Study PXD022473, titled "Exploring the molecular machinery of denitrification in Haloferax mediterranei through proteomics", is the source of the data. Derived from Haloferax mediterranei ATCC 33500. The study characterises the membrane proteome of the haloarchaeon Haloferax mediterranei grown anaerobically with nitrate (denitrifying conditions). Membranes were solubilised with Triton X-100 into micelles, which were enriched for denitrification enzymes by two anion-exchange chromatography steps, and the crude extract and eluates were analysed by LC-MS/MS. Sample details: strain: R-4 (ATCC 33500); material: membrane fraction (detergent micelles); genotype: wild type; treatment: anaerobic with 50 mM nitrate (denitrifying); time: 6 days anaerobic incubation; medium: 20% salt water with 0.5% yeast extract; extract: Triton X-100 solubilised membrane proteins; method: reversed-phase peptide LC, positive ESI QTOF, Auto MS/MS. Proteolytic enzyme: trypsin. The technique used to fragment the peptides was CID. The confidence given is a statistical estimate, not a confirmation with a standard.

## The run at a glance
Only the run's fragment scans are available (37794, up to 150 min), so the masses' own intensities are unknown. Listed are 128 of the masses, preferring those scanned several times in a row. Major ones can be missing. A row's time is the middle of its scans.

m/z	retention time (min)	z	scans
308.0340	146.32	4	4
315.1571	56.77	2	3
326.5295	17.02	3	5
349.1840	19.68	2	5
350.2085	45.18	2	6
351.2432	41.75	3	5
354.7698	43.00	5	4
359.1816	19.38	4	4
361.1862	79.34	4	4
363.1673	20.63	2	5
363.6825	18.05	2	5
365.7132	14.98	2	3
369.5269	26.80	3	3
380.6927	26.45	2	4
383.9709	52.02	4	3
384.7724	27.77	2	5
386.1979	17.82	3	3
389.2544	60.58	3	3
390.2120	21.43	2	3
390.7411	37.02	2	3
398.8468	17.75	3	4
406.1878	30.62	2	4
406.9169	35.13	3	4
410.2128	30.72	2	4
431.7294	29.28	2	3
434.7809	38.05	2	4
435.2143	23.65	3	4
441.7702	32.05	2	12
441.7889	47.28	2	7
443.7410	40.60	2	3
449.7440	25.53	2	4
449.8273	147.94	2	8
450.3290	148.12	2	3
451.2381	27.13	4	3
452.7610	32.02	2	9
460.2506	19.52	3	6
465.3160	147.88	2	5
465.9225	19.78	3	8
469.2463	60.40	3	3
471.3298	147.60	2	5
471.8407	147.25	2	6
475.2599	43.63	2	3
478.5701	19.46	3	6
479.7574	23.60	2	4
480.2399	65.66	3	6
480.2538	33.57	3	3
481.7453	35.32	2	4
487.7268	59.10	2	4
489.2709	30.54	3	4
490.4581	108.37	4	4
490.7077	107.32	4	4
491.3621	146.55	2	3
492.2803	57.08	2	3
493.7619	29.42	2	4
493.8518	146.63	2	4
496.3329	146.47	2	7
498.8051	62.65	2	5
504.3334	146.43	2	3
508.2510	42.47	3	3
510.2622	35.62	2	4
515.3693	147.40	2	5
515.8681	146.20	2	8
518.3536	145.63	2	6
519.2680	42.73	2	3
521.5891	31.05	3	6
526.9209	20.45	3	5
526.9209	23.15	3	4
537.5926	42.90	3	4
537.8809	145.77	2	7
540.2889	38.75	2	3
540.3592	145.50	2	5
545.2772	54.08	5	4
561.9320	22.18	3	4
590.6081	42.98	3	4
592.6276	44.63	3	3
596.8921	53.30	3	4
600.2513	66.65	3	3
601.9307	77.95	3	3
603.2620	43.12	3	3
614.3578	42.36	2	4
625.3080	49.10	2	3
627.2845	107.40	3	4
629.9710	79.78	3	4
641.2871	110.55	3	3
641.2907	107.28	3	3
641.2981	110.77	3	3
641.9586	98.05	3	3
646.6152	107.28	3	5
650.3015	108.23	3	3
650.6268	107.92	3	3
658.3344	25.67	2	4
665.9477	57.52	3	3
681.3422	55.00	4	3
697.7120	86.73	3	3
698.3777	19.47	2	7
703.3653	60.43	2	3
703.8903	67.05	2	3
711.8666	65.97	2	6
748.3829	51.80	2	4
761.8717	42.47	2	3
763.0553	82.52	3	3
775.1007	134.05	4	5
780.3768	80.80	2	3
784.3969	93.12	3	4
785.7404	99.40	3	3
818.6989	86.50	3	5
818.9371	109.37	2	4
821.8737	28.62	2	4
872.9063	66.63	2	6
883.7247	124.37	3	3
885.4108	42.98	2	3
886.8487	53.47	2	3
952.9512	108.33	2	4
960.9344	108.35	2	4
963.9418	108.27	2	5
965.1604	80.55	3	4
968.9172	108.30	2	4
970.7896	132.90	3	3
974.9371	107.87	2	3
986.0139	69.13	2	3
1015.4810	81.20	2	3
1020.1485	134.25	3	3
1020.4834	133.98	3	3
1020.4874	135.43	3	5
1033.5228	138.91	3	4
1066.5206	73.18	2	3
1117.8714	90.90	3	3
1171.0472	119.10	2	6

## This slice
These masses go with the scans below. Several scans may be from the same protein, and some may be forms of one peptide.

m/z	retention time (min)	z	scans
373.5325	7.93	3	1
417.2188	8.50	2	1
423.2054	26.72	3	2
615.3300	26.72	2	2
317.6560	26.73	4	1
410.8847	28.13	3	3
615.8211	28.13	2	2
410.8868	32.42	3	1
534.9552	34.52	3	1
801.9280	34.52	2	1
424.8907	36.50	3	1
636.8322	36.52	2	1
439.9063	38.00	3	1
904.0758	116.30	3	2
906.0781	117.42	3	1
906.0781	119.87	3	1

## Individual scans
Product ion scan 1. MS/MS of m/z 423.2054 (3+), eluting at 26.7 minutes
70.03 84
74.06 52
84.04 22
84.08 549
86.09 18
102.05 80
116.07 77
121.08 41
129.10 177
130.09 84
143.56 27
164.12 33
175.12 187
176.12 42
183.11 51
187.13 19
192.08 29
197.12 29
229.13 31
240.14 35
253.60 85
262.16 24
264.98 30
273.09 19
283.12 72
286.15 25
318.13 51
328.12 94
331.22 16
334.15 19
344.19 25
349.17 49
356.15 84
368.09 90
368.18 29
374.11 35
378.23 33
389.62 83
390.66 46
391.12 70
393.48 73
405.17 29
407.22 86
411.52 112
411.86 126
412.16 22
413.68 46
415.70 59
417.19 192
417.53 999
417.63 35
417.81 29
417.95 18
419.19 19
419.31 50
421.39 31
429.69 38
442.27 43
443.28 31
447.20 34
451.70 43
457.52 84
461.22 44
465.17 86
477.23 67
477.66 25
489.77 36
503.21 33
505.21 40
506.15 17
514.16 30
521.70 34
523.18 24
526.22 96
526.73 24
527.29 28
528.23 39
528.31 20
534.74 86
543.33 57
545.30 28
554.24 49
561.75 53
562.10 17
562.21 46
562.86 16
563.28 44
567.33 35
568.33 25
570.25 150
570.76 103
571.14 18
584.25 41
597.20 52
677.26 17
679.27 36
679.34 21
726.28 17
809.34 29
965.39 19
Marked peaks:
84.04	E-H2O immonium
84.08	K-NH3 immonium
175.12	y1
183.11	b2-NH3
286.15	y2-H2O
412.16	y6-NH3 2+
417.19	precursor-H2O 3+
417.53	precursor-NH3 3+
477.23	y7 2+
526.22	y8-NH3 2+
527.29	y4-H2O
534.74	y8 2+
545.30	y4
561.75	y9-NH3 2+
570.25	y9 2+
Sequence: KADIEQQIER with a calcium ion in place of two protons (+37.947 Da); the site is not settled (0.90)
Protein: A-type ATP synthase subunit E (atpE, I3R1C8)

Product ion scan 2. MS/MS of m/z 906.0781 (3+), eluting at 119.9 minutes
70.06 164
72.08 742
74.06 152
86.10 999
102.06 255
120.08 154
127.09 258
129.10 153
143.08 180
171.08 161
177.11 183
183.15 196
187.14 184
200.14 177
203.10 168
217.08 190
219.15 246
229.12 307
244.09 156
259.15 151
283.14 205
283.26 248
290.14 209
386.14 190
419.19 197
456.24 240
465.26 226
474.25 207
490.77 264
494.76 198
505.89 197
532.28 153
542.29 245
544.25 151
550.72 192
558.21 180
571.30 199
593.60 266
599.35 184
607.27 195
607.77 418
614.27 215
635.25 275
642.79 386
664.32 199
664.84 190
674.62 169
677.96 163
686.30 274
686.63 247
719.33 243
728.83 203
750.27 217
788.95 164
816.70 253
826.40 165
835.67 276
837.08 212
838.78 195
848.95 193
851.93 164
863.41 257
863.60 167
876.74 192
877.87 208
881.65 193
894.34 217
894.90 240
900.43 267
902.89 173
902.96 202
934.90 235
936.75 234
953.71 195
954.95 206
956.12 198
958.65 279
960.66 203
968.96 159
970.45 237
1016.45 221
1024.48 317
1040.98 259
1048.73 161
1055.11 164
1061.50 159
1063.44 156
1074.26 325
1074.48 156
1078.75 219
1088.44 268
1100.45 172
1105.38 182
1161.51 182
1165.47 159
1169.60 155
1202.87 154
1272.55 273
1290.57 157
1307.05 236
Marked peaks:
86.10	L/I immonium
102.06	E immonium
244.09	b2
290.14	y2
419.19	y3
532.28	y4
558.21	b5
1074.48	y9
1100.45	b10
1272.55	y11-H2O
1290.57	y11
Sequence: QDGQEQADDIIAAAESDAENILES(+27.99)R (0.40) / other (0.60)
Protein: A-type ATP synthase subunit E (atpE, I3R1C8), if the peptide is right

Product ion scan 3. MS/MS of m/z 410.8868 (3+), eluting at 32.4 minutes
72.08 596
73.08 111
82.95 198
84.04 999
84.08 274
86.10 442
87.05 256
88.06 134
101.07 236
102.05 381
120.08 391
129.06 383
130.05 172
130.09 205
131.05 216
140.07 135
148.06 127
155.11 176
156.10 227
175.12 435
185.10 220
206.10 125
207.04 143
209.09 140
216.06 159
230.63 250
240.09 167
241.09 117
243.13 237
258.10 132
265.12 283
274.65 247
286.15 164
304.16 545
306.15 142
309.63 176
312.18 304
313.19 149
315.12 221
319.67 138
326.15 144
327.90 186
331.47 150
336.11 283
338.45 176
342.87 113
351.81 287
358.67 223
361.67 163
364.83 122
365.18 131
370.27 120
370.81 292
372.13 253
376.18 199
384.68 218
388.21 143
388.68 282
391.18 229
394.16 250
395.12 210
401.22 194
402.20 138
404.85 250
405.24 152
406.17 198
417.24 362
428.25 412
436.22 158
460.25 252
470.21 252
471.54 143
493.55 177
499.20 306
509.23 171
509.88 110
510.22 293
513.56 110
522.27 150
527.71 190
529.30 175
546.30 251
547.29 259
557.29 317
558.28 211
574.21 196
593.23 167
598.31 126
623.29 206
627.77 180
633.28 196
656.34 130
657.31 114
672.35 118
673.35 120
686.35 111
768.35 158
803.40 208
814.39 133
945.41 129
Marked peaks:
84.04	E-H2O immonium
84.08	K-NH3 immonium
86.10	L/I immonium
101.07	Q immonium
102.05	E immonium
175.12	y1
286.15	y2-H2O
304.16	y2
402.20	y6 2+
417.24	y3
428.25	b4
557.29	b5
656.34	y5-H2O
657.31	y5-NH3
803.40	y6
814.39	b7
Sequence: KADIEQQ(+0.98)IER (0.50) / KADIEQQIER via the M+1 peak (0.30) / KADIEQ(+0.98)QIER (0.15)
Protein: A-type ATP synthase subunit E (atpE, I3R1C8)

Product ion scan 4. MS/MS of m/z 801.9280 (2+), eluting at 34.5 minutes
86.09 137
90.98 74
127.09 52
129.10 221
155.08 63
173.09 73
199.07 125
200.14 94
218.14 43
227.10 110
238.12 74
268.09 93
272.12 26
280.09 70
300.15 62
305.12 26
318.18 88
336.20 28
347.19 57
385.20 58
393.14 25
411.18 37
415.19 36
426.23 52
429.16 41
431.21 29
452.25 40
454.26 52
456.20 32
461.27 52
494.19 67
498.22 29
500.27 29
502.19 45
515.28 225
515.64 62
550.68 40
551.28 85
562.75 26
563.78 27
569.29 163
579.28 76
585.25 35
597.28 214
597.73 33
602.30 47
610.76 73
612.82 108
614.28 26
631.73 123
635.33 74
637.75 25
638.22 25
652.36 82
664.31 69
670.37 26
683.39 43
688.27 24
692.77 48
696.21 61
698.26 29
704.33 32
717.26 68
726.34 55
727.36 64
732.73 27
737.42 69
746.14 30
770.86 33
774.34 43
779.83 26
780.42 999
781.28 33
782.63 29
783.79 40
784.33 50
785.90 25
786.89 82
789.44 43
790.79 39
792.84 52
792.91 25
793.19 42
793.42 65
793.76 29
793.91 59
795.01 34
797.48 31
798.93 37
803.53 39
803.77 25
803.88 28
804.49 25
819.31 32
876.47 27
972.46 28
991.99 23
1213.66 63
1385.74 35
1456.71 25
Marked peaks:
86.09	L/I immonium
129.10	y1-H2O
218.14	y2
347.19	y3
415.19	b3
614.28	b5
727.36	b6
789.44	y7
792.91	precursor-H2O 2+
876.47	y8
972.46	b9
1456.71	b13
Sequence: EREQALSSAK(+43.01)LEAK (0.40) / other (0.60)
Protein: A-type ATP synthase subunit E (atpE, I3R1C8), if the peptide is right

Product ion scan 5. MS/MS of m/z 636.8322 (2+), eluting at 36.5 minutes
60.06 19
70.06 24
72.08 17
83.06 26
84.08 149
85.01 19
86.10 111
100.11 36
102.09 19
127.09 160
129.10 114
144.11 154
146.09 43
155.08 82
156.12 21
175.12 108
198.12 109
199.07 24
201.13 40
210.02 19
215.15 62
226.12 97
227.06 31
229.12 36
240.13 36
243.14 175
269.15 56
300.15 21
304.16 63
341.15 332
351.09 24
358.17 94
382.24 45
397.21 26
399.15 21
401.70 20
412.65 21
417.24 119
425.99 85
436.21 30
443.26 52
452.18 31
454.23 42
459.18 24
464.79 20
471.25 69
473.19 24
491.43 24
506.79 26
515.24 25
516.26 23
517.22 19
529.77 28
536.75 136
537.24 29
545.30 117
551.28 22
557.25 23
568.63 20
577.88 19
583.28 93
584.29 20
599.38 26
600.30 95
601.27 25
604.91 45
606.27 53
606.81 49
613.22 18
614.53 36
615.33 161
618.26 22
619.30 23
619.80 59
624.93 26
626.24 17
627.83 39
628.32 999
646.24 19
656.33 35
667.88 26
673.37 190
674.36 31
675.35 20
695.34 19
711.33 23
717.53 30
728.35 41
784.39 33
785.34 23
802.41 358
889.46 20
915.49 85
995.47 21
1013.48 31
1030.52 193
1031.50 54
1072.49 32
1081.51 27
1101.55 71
Marked peaks:
86.10	L/I immonium
144.11	a1
175.12	y1
215.15	a2
226.12	b2-NH3
229.12	internal DI
243.14	b2
300.15	internal ADI
304.16	y2
341.15	b3-NH3
358.17	b3
401.70	y6 2+
417.24	y3
443.26	a4
454.23	b4-NH3
471.25	b4
545.30	y4
551.28	y9 2+
583.28	b5-NH3
600.30	b5
627.83	precursor-H2O 2+
628.32	precursor-NH3 2+
656.33	y5-NH3
673.37	y5
711.33	b6-NH3
728.35	b6
784.39	y6-H2O
802.41	y6
915.49	y7
1013.48	y8-NH3
1030.52	y8
1081.51	b9-NH3
1101.55	y9
Sequence: K(+43.01)ADIEQQIER (0.55) / (+43.01)-KADIEQQIER (0.30)
Protein: A-type ATP synthase subunit E (atpE, I3R1C8)

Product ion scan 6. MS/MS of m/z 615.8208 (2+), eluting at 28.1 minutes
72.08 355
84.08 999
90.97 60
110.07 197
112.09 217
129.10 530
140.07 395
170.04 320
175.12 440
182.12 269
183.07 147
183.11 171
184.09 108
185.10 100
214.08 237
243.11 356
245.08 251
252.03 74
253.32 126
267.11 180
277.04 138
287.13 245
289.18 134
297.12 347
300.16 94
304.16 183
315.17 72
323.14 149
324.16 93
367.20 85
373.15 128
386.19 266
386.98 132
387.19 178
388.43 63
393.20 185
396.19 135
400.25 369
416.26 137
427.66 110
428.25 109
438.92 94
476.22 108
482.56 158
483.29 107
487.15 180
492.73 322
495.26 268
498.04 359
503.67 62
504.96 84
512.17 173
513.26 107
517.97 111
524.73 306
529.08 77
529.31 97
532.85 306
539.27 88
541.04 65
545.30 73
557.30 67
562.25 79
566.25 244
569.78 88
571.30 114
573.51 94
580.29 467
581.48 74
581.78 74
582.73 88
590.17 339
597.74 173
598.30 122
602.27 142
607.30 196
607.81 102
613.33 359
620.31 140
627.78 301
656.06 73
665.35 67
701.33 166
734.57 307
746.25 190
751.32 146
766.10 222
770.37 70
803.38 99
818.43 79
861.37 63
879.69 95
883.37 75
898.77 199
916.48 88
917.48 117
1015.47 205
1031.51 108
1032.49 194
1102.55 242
Marked peaks:
84.08	K-NH3 immonium
175.12	y1
183.11	b2-NH3
304.16	y2
315.17	b3
393.20	y6-H2O 2+
428.25	b4
539.27	b5-H2O
545.30	y4
557.30	b5
607.30	precursor-NH3 2+
803.38	y6
916.48	y7
1031.51	y8
1102.55	y9
Sequence: KADIEQ(+0.98)QIER (0.80) / KADIEQQ(+0.98)IER (0.10)
Protein: A-type ATP synthase subunit E (atpE, I3R1C8)

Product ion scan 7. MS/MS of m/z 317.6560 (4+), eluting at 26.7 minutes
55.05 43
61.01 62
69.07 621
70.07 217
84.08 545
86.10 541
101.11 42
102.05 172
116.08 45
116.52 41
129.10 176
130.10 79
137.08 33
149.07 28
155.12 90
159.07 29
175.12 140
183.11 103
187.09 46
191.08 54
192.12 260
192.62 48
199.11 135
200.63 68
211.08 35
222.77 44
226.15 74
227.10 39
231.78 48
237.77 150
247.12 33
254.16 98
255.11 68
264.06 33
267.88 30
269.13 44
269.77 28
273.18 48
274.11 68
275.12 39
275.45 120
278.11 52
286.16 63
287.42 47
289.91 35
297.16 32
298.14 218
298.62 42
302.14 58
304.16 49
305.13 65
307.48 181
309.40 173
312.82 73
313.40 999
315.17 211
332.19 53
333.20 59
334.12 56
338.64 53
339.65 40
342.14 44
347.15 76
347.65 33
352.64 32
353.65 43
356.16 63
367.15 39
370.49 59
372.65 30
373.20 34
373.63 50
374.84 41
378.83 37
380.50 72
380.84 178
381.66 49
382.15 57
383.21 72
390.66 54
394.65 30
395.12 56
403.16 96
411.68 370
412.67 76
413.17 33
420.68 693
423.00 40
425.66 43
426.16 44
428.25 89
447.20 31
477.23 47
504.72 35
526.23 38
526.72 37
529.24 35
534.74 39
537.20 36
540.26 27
The same neutral mass as scan 1, at another charge and at about the same time. A modification may sit on another residue here, which would move the fragments between the two sites. Recurring here: that scan's y1, y7 2+ and y8 2+.
Marked peaks:
86.10	L/I immonium
101.11	a1
175.12	y1
183.11	b2-NH3
297.16	b3-H2O
298.14	b3-NH3
313.40	precursor-NH3 4+
315.17	b3
347.15	y5-H2O 2+
347.65	y5-NH3 2+
356.16	y5 2+
411.68	y6-H2O 2+
420.68	y6 2+
428.25	b4
477.23	y7 2+
526.23	y8-NH3 2+
534.74	y8 2+
537.20	internal QQIE(+37.95)
540.26	b5-NH3
Sequence: KADIEQQIER, carrying a calcium ion in place of two protons (+37.947 Da) at an undetermined site (0.80) / other (0.20)
Protein: A-type ATP synthase subunit E (atpE, I3R1C8), if the peptide is right

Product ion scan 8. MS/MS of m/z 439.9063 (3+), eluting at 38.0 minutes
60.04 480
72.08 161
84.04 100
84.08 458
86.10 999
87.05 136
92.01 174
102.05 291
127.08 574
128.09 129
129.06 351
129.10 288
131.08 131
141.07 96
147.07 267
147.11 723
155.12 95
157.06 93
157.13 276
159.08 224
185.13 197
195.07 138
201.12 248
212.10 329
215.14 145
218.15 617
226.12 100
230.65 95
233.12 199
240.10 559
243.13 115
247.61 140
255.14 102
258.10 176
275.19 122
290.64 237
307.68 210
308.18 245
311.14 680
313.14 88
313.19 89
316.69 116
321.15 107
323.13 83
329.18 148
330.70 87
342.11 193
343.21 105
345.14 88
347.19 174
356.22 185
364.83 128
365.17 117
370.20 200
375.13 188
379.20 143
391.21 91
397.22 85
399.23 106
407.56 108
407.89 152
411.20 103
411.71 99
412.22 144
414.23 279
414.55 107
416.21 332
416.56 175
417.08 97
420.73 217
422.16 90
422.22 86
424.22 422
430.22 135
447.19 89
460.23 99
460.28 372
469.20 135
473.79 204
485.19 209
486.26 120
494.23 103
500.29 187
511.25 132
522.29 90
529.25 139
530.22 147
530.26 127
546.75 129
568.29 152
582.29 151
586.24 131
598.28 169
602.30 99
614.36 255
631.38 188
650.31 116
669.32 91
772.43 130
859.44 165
Marked peaks:
60.04	S immonium
84.04	E-H2O immonium
84.08	K-NH3 immonium
86.10	L/I immonium
102.05	a1
129.10	y1-H2O
147.11	y1
201.12	y2-NH3
218.15	y2
240.10	b2-H2O
258.10	b2
307.68	y5-NH3 2+
311.14	b3-H2O
313.19	internal QAL
329.18	y3-H2O
347.19	y3
414.23	internal K(+43.01)LE
424.22	b4-H2O
430.22	y8-NH3 2+
460.28	y4
486.26	b9 2+
511.25	b5-H2O
522.29	y10-NH3 2+
598.28	b6-H2O
614.36	y5-NH3
631.38	y5
669.32	b7-H2O
772.43	y7-NH3
859.44	y8-NH3
Sequence: EQALSSAK(+43.01)LEAK (0.90)
Protein: A-type ATP synthase subunit E (atpE, I3R1C8)

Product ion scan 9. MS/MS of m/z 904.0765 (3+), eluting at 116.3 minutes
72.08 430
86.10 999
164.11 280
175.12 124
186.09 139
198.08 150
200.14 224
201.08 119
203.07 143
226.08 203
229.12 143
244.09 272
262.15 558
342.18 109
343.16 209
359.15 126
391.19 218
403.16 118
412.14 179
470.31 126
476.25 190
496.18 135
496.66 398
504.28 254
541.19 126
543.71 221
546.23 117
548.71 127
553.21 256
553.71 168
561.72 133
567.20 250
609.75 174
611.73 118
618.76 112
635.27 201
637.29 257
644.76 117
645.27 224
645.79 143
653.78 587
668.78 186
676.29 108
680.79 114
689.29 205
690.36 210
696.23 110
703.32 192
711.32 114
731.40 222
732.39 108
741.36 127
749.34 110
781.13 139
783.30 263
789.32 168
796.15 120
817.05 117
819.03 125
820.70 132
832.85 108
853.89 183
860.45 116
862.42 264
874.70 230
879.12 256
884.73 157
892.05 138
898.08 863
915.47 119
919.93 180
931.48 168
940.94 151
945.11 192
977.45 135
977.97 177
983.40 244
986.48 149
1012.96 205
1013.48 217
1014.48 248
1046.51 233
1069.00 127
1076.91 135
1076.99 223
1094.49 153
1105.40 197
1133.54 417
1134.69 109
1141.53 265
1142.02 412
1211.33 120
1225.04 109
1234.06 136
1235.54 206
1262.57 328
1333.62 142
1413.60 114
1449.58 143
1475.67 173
Marked peaks:
86.10	L/I immonium
175.12	y1
226.08	b2-H2O
244.09	b2
262.15	y2
343.16	internal AAAE
391.19	y3
412.14	b4-NH3
504.28	y4
541.19	b5-NH3
731.40	y6
860.45	y7
898.08	precursor-H2O 3+
919.93	y17 2+
931.48	y8
977.45	y18 2+
1012.96	y19 2+
1046.51	y9
1076.99	y20 2+
1105.40	b10-NH3
1133.54	y10
1141.53	y21 2+
1225.04	y23-H2O 2+
1234.06	y23 2+
1262.57	y11
1333.62	y12
1475.67	y14
Sequence: QDGQEQADDIIAAAESDAENILESR, carrying a sodium ion in place of a proton (+21.982 Da) at an undetermined site (0.90)
Protein: A-type ATP synthase subunit E (atpE, I3R1C8)

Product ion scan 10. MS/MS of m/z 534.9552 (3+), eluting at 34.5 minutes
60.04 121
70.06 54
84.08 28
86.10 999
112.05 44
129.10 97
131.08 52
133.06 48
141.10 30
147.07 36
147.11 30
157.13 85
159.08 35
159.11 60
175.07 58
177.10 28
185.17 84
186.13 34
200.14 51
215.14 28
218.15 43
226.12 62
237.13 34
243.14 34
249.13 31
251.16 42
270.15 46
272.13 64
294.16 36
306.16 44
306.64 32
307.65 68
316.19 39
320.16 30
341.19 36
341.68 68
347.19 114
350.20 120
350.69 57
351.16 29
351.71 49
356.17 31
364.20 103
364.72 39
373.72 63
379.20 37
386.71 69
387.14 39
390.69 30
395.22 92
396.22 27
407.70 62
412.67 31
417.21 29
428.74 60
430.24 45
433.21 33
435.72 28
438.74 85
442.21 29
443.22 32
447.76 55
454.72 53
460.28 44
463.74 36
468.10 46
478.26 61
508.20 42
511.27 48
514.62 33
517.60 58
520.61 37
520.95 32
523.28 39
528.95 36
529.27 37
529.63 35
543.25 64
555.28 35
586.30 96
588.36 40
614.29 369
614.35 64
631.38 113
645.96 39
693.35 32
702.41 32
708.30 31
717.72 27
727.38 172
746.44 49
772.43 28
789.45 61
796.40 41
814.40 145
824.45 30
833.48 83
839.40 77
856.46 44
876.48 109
Compared with scan 8, the neutral mass is about 285.15 Da heavier. The peaks in common include that scan's y2, y3, y4 and y5. Shifted by that mass: scan 8's b2 to 543.25 (b4 here).
Marked peaks:
60.04	S immonium
84.08	K-NH3 immonium
86.10	L/I immonium
129.10	y1-H2O
131.08	internal SA-CO
159.08	internal SA
200.14	y2-H2O
215.14	internal LE-CO
218.15	y2
243.14	internal LE
272.13	b4 2+
307.65	b5 2+
316.19	y5 2+
347.19	y3
351.71	y6 2+
364.20	b6 2+
386.71	y7-NH3 2+
395.22	y7 2+
407.70	b7 2+
417.21	internal SSAK(+43.01)
438.74	y8 2+
442.21	b8-H2O 2+
460.28	y4
528.95	precursor-H2O 3+
529.27	precursor-NH3 3+
543.25	b4
614.29	b5
614.35	y5-NH3
631.38	y5
693.35	b12 2+
702.41	y6
727.38	b6
772.43	y7-NH3
789.45	y7
796.40	b7-H2O
814.40	b7
876.48	y8
Sequence: EREQALSSAK(+43.01)LEAK (0.90)
Protein: A-type ATP synthase subunit E (atpE, I3R1C8)

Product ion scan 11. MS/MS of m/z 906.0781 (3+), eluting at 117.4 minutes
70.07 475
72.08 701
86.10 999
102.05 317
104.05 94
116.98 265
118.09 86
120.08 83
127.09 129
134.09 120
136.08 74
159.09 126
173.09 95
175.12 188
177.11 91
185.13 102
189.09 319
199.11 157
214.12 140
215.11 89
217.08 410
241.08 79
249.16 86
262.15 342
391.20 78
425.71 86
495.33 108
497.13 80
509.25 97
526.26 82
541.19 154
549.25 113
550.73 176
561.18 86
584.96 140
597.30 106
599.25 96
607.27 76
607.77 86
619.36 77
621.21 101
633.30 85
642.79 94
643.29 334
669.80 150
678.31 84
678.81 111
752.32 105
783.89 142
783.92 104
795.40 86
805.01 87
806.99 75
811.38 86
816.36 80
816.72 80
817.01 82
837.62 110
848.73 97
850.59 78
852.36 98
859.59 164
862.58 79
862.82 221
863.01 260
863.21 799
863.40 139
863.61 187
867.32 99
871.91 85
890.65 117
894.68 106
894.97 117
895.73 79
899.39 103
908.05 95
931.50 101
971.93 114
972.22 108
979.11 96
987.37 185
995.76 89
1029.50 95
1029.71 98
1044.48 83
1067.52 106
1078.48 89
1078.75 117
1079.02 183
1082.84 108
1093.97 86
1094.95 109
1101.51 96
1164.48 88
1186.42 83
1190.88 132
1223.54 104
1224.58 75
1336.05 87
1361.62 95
Marked peaks:
86.10	L/I immonium
102.05	E immonium
175.12	y1
262.15	y2
391.20	y3
541.19	b5-NH3
971.93	y18-NH3 2+
987.37	b9
1029.50	y9-NH3
1361.62	y12
Sequence: QDGQEQADDIIAAAES(+27.99)DAENILESR (0.35) / other (0.65)
Protein: A-type ATP synthase subunit E (atpE, I3R1C8), if the peptide is right

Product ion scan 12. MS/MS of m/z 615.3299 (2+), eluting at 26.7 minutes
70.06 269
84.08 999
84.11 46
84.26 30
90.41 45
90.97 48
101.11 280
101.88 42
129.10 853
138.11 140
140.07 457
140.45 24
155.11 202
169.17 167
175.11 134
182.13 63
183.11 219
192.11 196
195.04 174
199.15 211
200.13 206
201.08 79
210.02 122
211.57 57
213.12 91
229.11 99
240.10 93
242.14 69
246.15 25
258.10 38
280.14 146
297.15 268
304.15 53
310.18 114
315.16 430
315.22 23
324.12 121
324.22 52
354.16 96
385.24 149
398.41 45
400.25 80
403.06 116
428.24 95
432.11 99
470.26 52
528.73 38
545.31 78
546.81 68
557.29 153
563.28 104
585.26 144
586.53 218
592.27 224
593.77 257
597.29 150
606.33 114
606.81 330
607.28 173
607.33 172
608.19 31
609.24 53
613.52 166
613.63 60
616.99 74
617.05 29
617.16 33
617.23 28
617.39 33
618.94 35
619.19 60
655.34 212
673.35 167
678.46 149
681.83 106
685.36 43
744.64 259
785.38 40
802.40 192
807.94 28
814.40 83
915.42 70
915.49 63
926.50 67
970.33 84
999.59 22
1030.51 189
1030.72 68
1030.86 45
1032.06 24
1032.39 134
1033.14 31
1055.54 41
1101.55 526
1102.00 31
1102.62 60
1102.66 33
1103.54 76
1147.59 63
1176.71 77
Marked peaks:
84.08	K-NH3 immonium
182.13	b2-H2O
183.11	b2-NH3
297.15	b3-H2O
315.16	b3
545.31	y4
557.29	b5
606.33	precursor-H2O 2+
606.81	precursor-NH3 2+
655.34	y5-H2O
685.36	b6
785.38	y6-NH3
802.40	y6
915.49	y7
926.50	b8
1030.51	y8
1055.54	b9
1101.55	y9
Sequence: KADIEQQIER (0.99)
Protein: A-type ATP synthase subunit E (atpE, I3R1C8)

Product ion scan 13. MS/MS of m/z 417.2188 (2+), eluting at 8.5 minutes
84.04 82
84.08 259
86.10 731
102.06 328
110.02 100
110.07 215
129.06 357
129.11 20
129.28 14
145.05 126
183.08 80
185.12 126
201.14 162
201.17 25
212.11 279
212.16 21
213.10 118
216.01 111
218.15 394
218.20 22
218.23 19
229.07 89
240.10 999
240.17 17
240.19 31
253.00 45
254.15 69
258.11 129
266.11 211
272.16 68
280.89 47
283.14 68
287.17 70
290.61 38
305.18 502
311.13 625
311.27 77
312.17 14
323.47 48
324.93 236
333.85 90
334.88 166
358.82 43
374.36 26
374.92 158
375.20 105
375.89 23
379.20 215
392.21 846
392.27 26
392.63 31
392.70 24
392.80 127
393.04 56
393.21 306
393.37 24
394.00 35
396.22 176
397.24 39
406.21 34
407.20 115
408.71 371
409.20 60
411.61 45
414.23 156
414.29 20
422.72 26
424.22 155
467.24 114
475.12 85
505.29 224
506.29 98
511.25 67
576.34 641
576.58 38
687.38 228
Marked peaks:
84.04	E-H2O immonium
84.08	K-NH3 immonium
86.10	L/I immonium
102.06	a1
218.15	y2
240.10	b2-H2O
254.15	internal ALS-H2O
258.11	b2
272.16	internal ALS
287.17	y3-H2O
305.18	y3
311.13	b3-H2O
392.21	y4
408.71	precursor-NH3 2+
424.22	b4-H2O
505.29	y5
511.25	b5-H2O
576.34	y6
687.38	y7-NH3
Sequence: EQALSSAK (0.90)
Protein: A-type ATP synthase subunit E (atpE, I3R1C8)

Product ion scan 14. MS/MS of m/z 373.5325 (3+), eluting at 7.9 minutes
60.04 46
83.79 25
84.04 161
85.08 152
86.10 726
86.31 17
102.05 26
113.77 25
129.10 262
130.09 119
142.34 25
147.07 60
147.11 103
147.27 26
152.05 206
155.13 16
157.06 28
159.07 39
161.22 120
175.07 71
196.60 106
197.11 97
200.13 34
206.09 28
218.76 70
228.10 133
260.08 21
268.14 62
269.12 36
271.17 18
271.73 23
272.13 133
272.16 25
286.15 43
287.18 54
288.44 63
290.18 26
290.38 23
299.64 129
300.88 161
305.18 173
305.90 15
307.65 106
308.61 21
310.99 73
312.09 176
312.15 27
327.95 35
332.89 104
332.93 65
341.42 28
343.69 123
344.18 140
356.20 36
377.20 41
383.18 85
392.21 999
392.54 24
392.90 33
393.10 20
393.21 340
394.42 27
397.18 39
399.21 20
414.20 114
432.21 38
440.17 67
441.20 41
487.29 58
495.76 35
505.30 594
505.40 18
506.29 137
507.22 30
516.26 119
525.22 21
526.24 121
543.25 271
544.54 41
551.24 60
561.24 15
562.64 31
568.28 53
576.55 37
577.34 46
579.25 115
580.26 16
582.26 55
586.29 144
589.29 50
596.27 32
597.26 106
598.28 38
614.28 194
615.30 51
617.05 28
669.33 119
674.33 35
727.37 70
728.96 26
Compared with scan 13, this peptide measures about 285.15 Da heavier. Recurring here: scan 13's y3, y4 and y5. Shifted by that mass: that scan's b2 to 543.25 (b4 here).
Marked peaks:
60.04	S immonium
84.04	E-H2O immonium
86.10	L/I immonium
129.10	y1-H2O
147.11	y1
268.14	b2-H2O
272.13	b4 2+
286.15	b2
287.18	y3-H2O
305.18	y3
307.65	b5 2+
343.69	y7-H2O 2+
344.18	y7-NH3 2+
392.21	y4
397.18	b3-H2O
487.29	y5-H2O
505.30	y5
543.25	b4
596.27	b5-H2O
597.26	b5-NH3
614.28	b5
727.37	b6
Sequence: EREQALSSAK (0.99)
Protein: A-type ATP synthase subunit E (atpE, I3R1C8)

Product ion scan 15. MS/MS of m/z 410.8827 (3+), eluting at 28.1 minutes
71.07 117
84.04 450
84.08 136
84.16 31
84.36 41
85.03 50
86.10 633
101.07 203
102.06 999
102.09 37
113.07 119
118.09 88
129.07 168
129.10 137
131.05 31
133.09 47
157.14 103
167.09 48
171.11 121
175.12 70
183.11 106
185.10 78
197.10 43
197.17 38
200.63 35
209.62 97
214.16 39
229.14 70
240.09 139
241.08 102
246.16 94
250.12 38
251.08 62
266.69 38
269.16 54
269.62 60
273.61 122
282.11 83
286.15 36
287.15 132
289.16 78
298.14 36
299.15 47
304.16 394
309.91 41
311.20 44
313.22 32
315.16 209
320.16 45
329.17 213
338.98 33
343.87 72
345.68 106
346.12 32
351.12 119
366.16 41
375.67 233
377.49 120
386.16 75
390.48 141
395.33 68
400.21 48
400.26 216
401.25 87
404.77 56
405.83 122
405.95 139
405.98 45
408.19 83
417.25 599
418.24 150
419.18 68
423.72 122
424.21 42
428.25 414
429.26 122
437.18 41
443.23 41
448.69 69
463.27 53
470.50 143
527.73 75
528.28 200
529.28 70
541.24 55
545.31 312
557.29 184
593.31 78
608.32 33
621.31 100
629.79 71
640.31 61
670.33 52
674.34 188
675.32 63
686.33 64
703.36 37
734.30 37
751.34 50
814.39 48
Against scan 12, the neutral mass is about 0.98 Da heavier. Shared peaks include that scan's b3, b5 and y4. Moved by the same mass: that scan's b6 to 686.33.
Marked peaks:
84.04	E-H2O immonium
84.08	K-NH3 immonium
86.10	L/I immonium
101.07	Q immonium
102.06	E immonium
175.12	y1
183.11	b2-NH3
286.15	y2-H2O
304.16	y2
315.16	b3
400.21	y3-NH3
417.25	y3
428.25	b4
528.28	y4-NH3
545.31	y4
557.29	b5
686.33	b6
814.39	b7
Sequence: KADIEQ(+0.98)QIER (0.99)
Protein: A-type ATP synthase subunit E (atpE, I3R1C8)

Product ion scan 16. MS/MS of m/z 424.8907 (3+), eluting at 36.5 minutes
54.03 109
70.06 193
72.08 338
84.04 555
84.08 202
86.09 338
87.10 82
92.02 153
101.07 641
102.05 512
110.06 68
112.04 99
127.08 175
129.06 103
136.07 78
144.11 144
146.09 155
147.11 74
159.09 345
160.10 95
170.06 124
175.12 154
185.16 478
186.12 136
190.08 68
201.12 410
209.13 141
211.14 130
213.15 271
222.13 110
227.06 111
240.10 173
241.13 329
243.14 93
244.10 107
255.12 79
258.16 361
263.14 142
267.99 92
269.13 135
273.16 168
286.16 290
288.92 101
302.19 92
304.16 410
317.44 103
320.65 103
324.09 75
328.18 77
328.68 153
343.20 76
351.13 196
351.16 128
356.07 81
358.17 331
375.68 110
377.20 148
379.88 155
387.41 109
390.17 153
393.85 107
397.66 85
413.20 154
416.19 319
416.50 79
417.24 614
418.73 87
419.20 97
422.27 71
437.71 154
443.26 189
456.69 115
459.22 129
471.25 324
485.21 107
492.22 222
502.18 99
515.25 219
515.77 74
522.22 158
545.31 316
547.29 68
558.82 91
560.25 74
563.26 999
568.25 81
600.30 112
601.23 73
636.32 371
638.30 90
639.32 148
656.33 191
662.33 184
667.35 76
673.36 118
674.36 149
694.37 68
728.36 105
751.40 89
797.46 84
Compared with scan 12, this peptide measures about 43.01 Da heavier. The peaks in common include that scan's y4. Shifted by that mass: scan 12's b3 to 358.17, b5 to 600.30, b6 to 728.36.
Marked peaks:
84.04	E-H2O immonium
86.09	L/I immonium
87.10	L/I immonium isotope
101.07	Q immonium
102.05	E immonium
175.12	y1
209.13	y3 2+
243.14	b2
273.16	y4 2+
286.16	y2-H2O
304.16	y2
328.18	y5-H2O 2+
328.68	y5-NH3 2+
358.17	b3
417.24	y3
443.26	a4
471.25	b4
515.77	y8 2+
545.31	y4
600.30	b5
656.33	y5-NH3
673.36	y5
728.36	b6
Sequence: K(+43.01)ADIEQQIER (0.85) / other (0.15)
Protein: A-type ATP synthase subunit E (atpE, I3R1C8)

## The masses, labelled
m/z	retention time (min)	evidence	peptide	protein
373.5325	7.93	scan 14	EREQALSSAK	atpE
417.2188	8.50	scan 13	EQALSSAK	atpE
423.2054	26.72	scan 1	KADIEQQIER + a calcium ion in place of two protons (+37.947 Da) (site open)	atpE
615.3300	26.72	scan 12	KADIEQQIER	atpE
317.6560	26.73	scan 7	KADIEQQIER and a calcium ion in place of two protons (+37.947 Da), position not fixed by the fragments (uncertain)	atpE, if the peptide is right
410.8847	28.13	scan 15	KADIEQ(+0.98)QIER	atpE
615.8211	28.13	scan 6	KADIEQ(+0.98)QIER (site uncertain)	atpE
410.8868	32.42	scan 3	KADIEQQ(+0.98)IER (modification uncertain)	atpE
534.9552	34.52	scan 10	EREQALSSAK(+43.01)LEAK	atpE
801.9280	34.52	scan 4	EREQALSSAK(+43.01)LEAK (only a guess)	atpE, if the peptide is right
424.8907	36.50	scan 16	K(+43.01)ADIEQQIER	atpE
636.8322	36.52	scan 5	K(+43.01)ADIEQQIER (site uncertain)	atpE
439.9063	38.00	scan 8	EQALSSAK(+43.01)LEAK	atpE
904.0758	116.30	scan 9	QDGQEQADDIIAAAESDAENILESR + a sodium ion in place of a proton (+21.982 Da) (site open)	atpE
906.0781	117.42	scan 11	QDGQEQADDIIAAAES(+27.99)DAENILESR (only a guess)	atpE, if the peptide is right
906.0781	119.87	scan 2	QDGQEQADDIIAAAESDAENILES(+27.99)R (only a guess)	atpE, if the peptide is right

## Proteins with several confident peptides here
- Scans 1, 3, 5, 6, 8, 9, 10, 12, 13, 14, 15 and 16: 6 peptides of A-type ATP synthase subunit E (atpE, I3R1C8). These scans cover residues 23-71 of its 194 residues. Scans 2, 4, 7 and 11 may belong here too.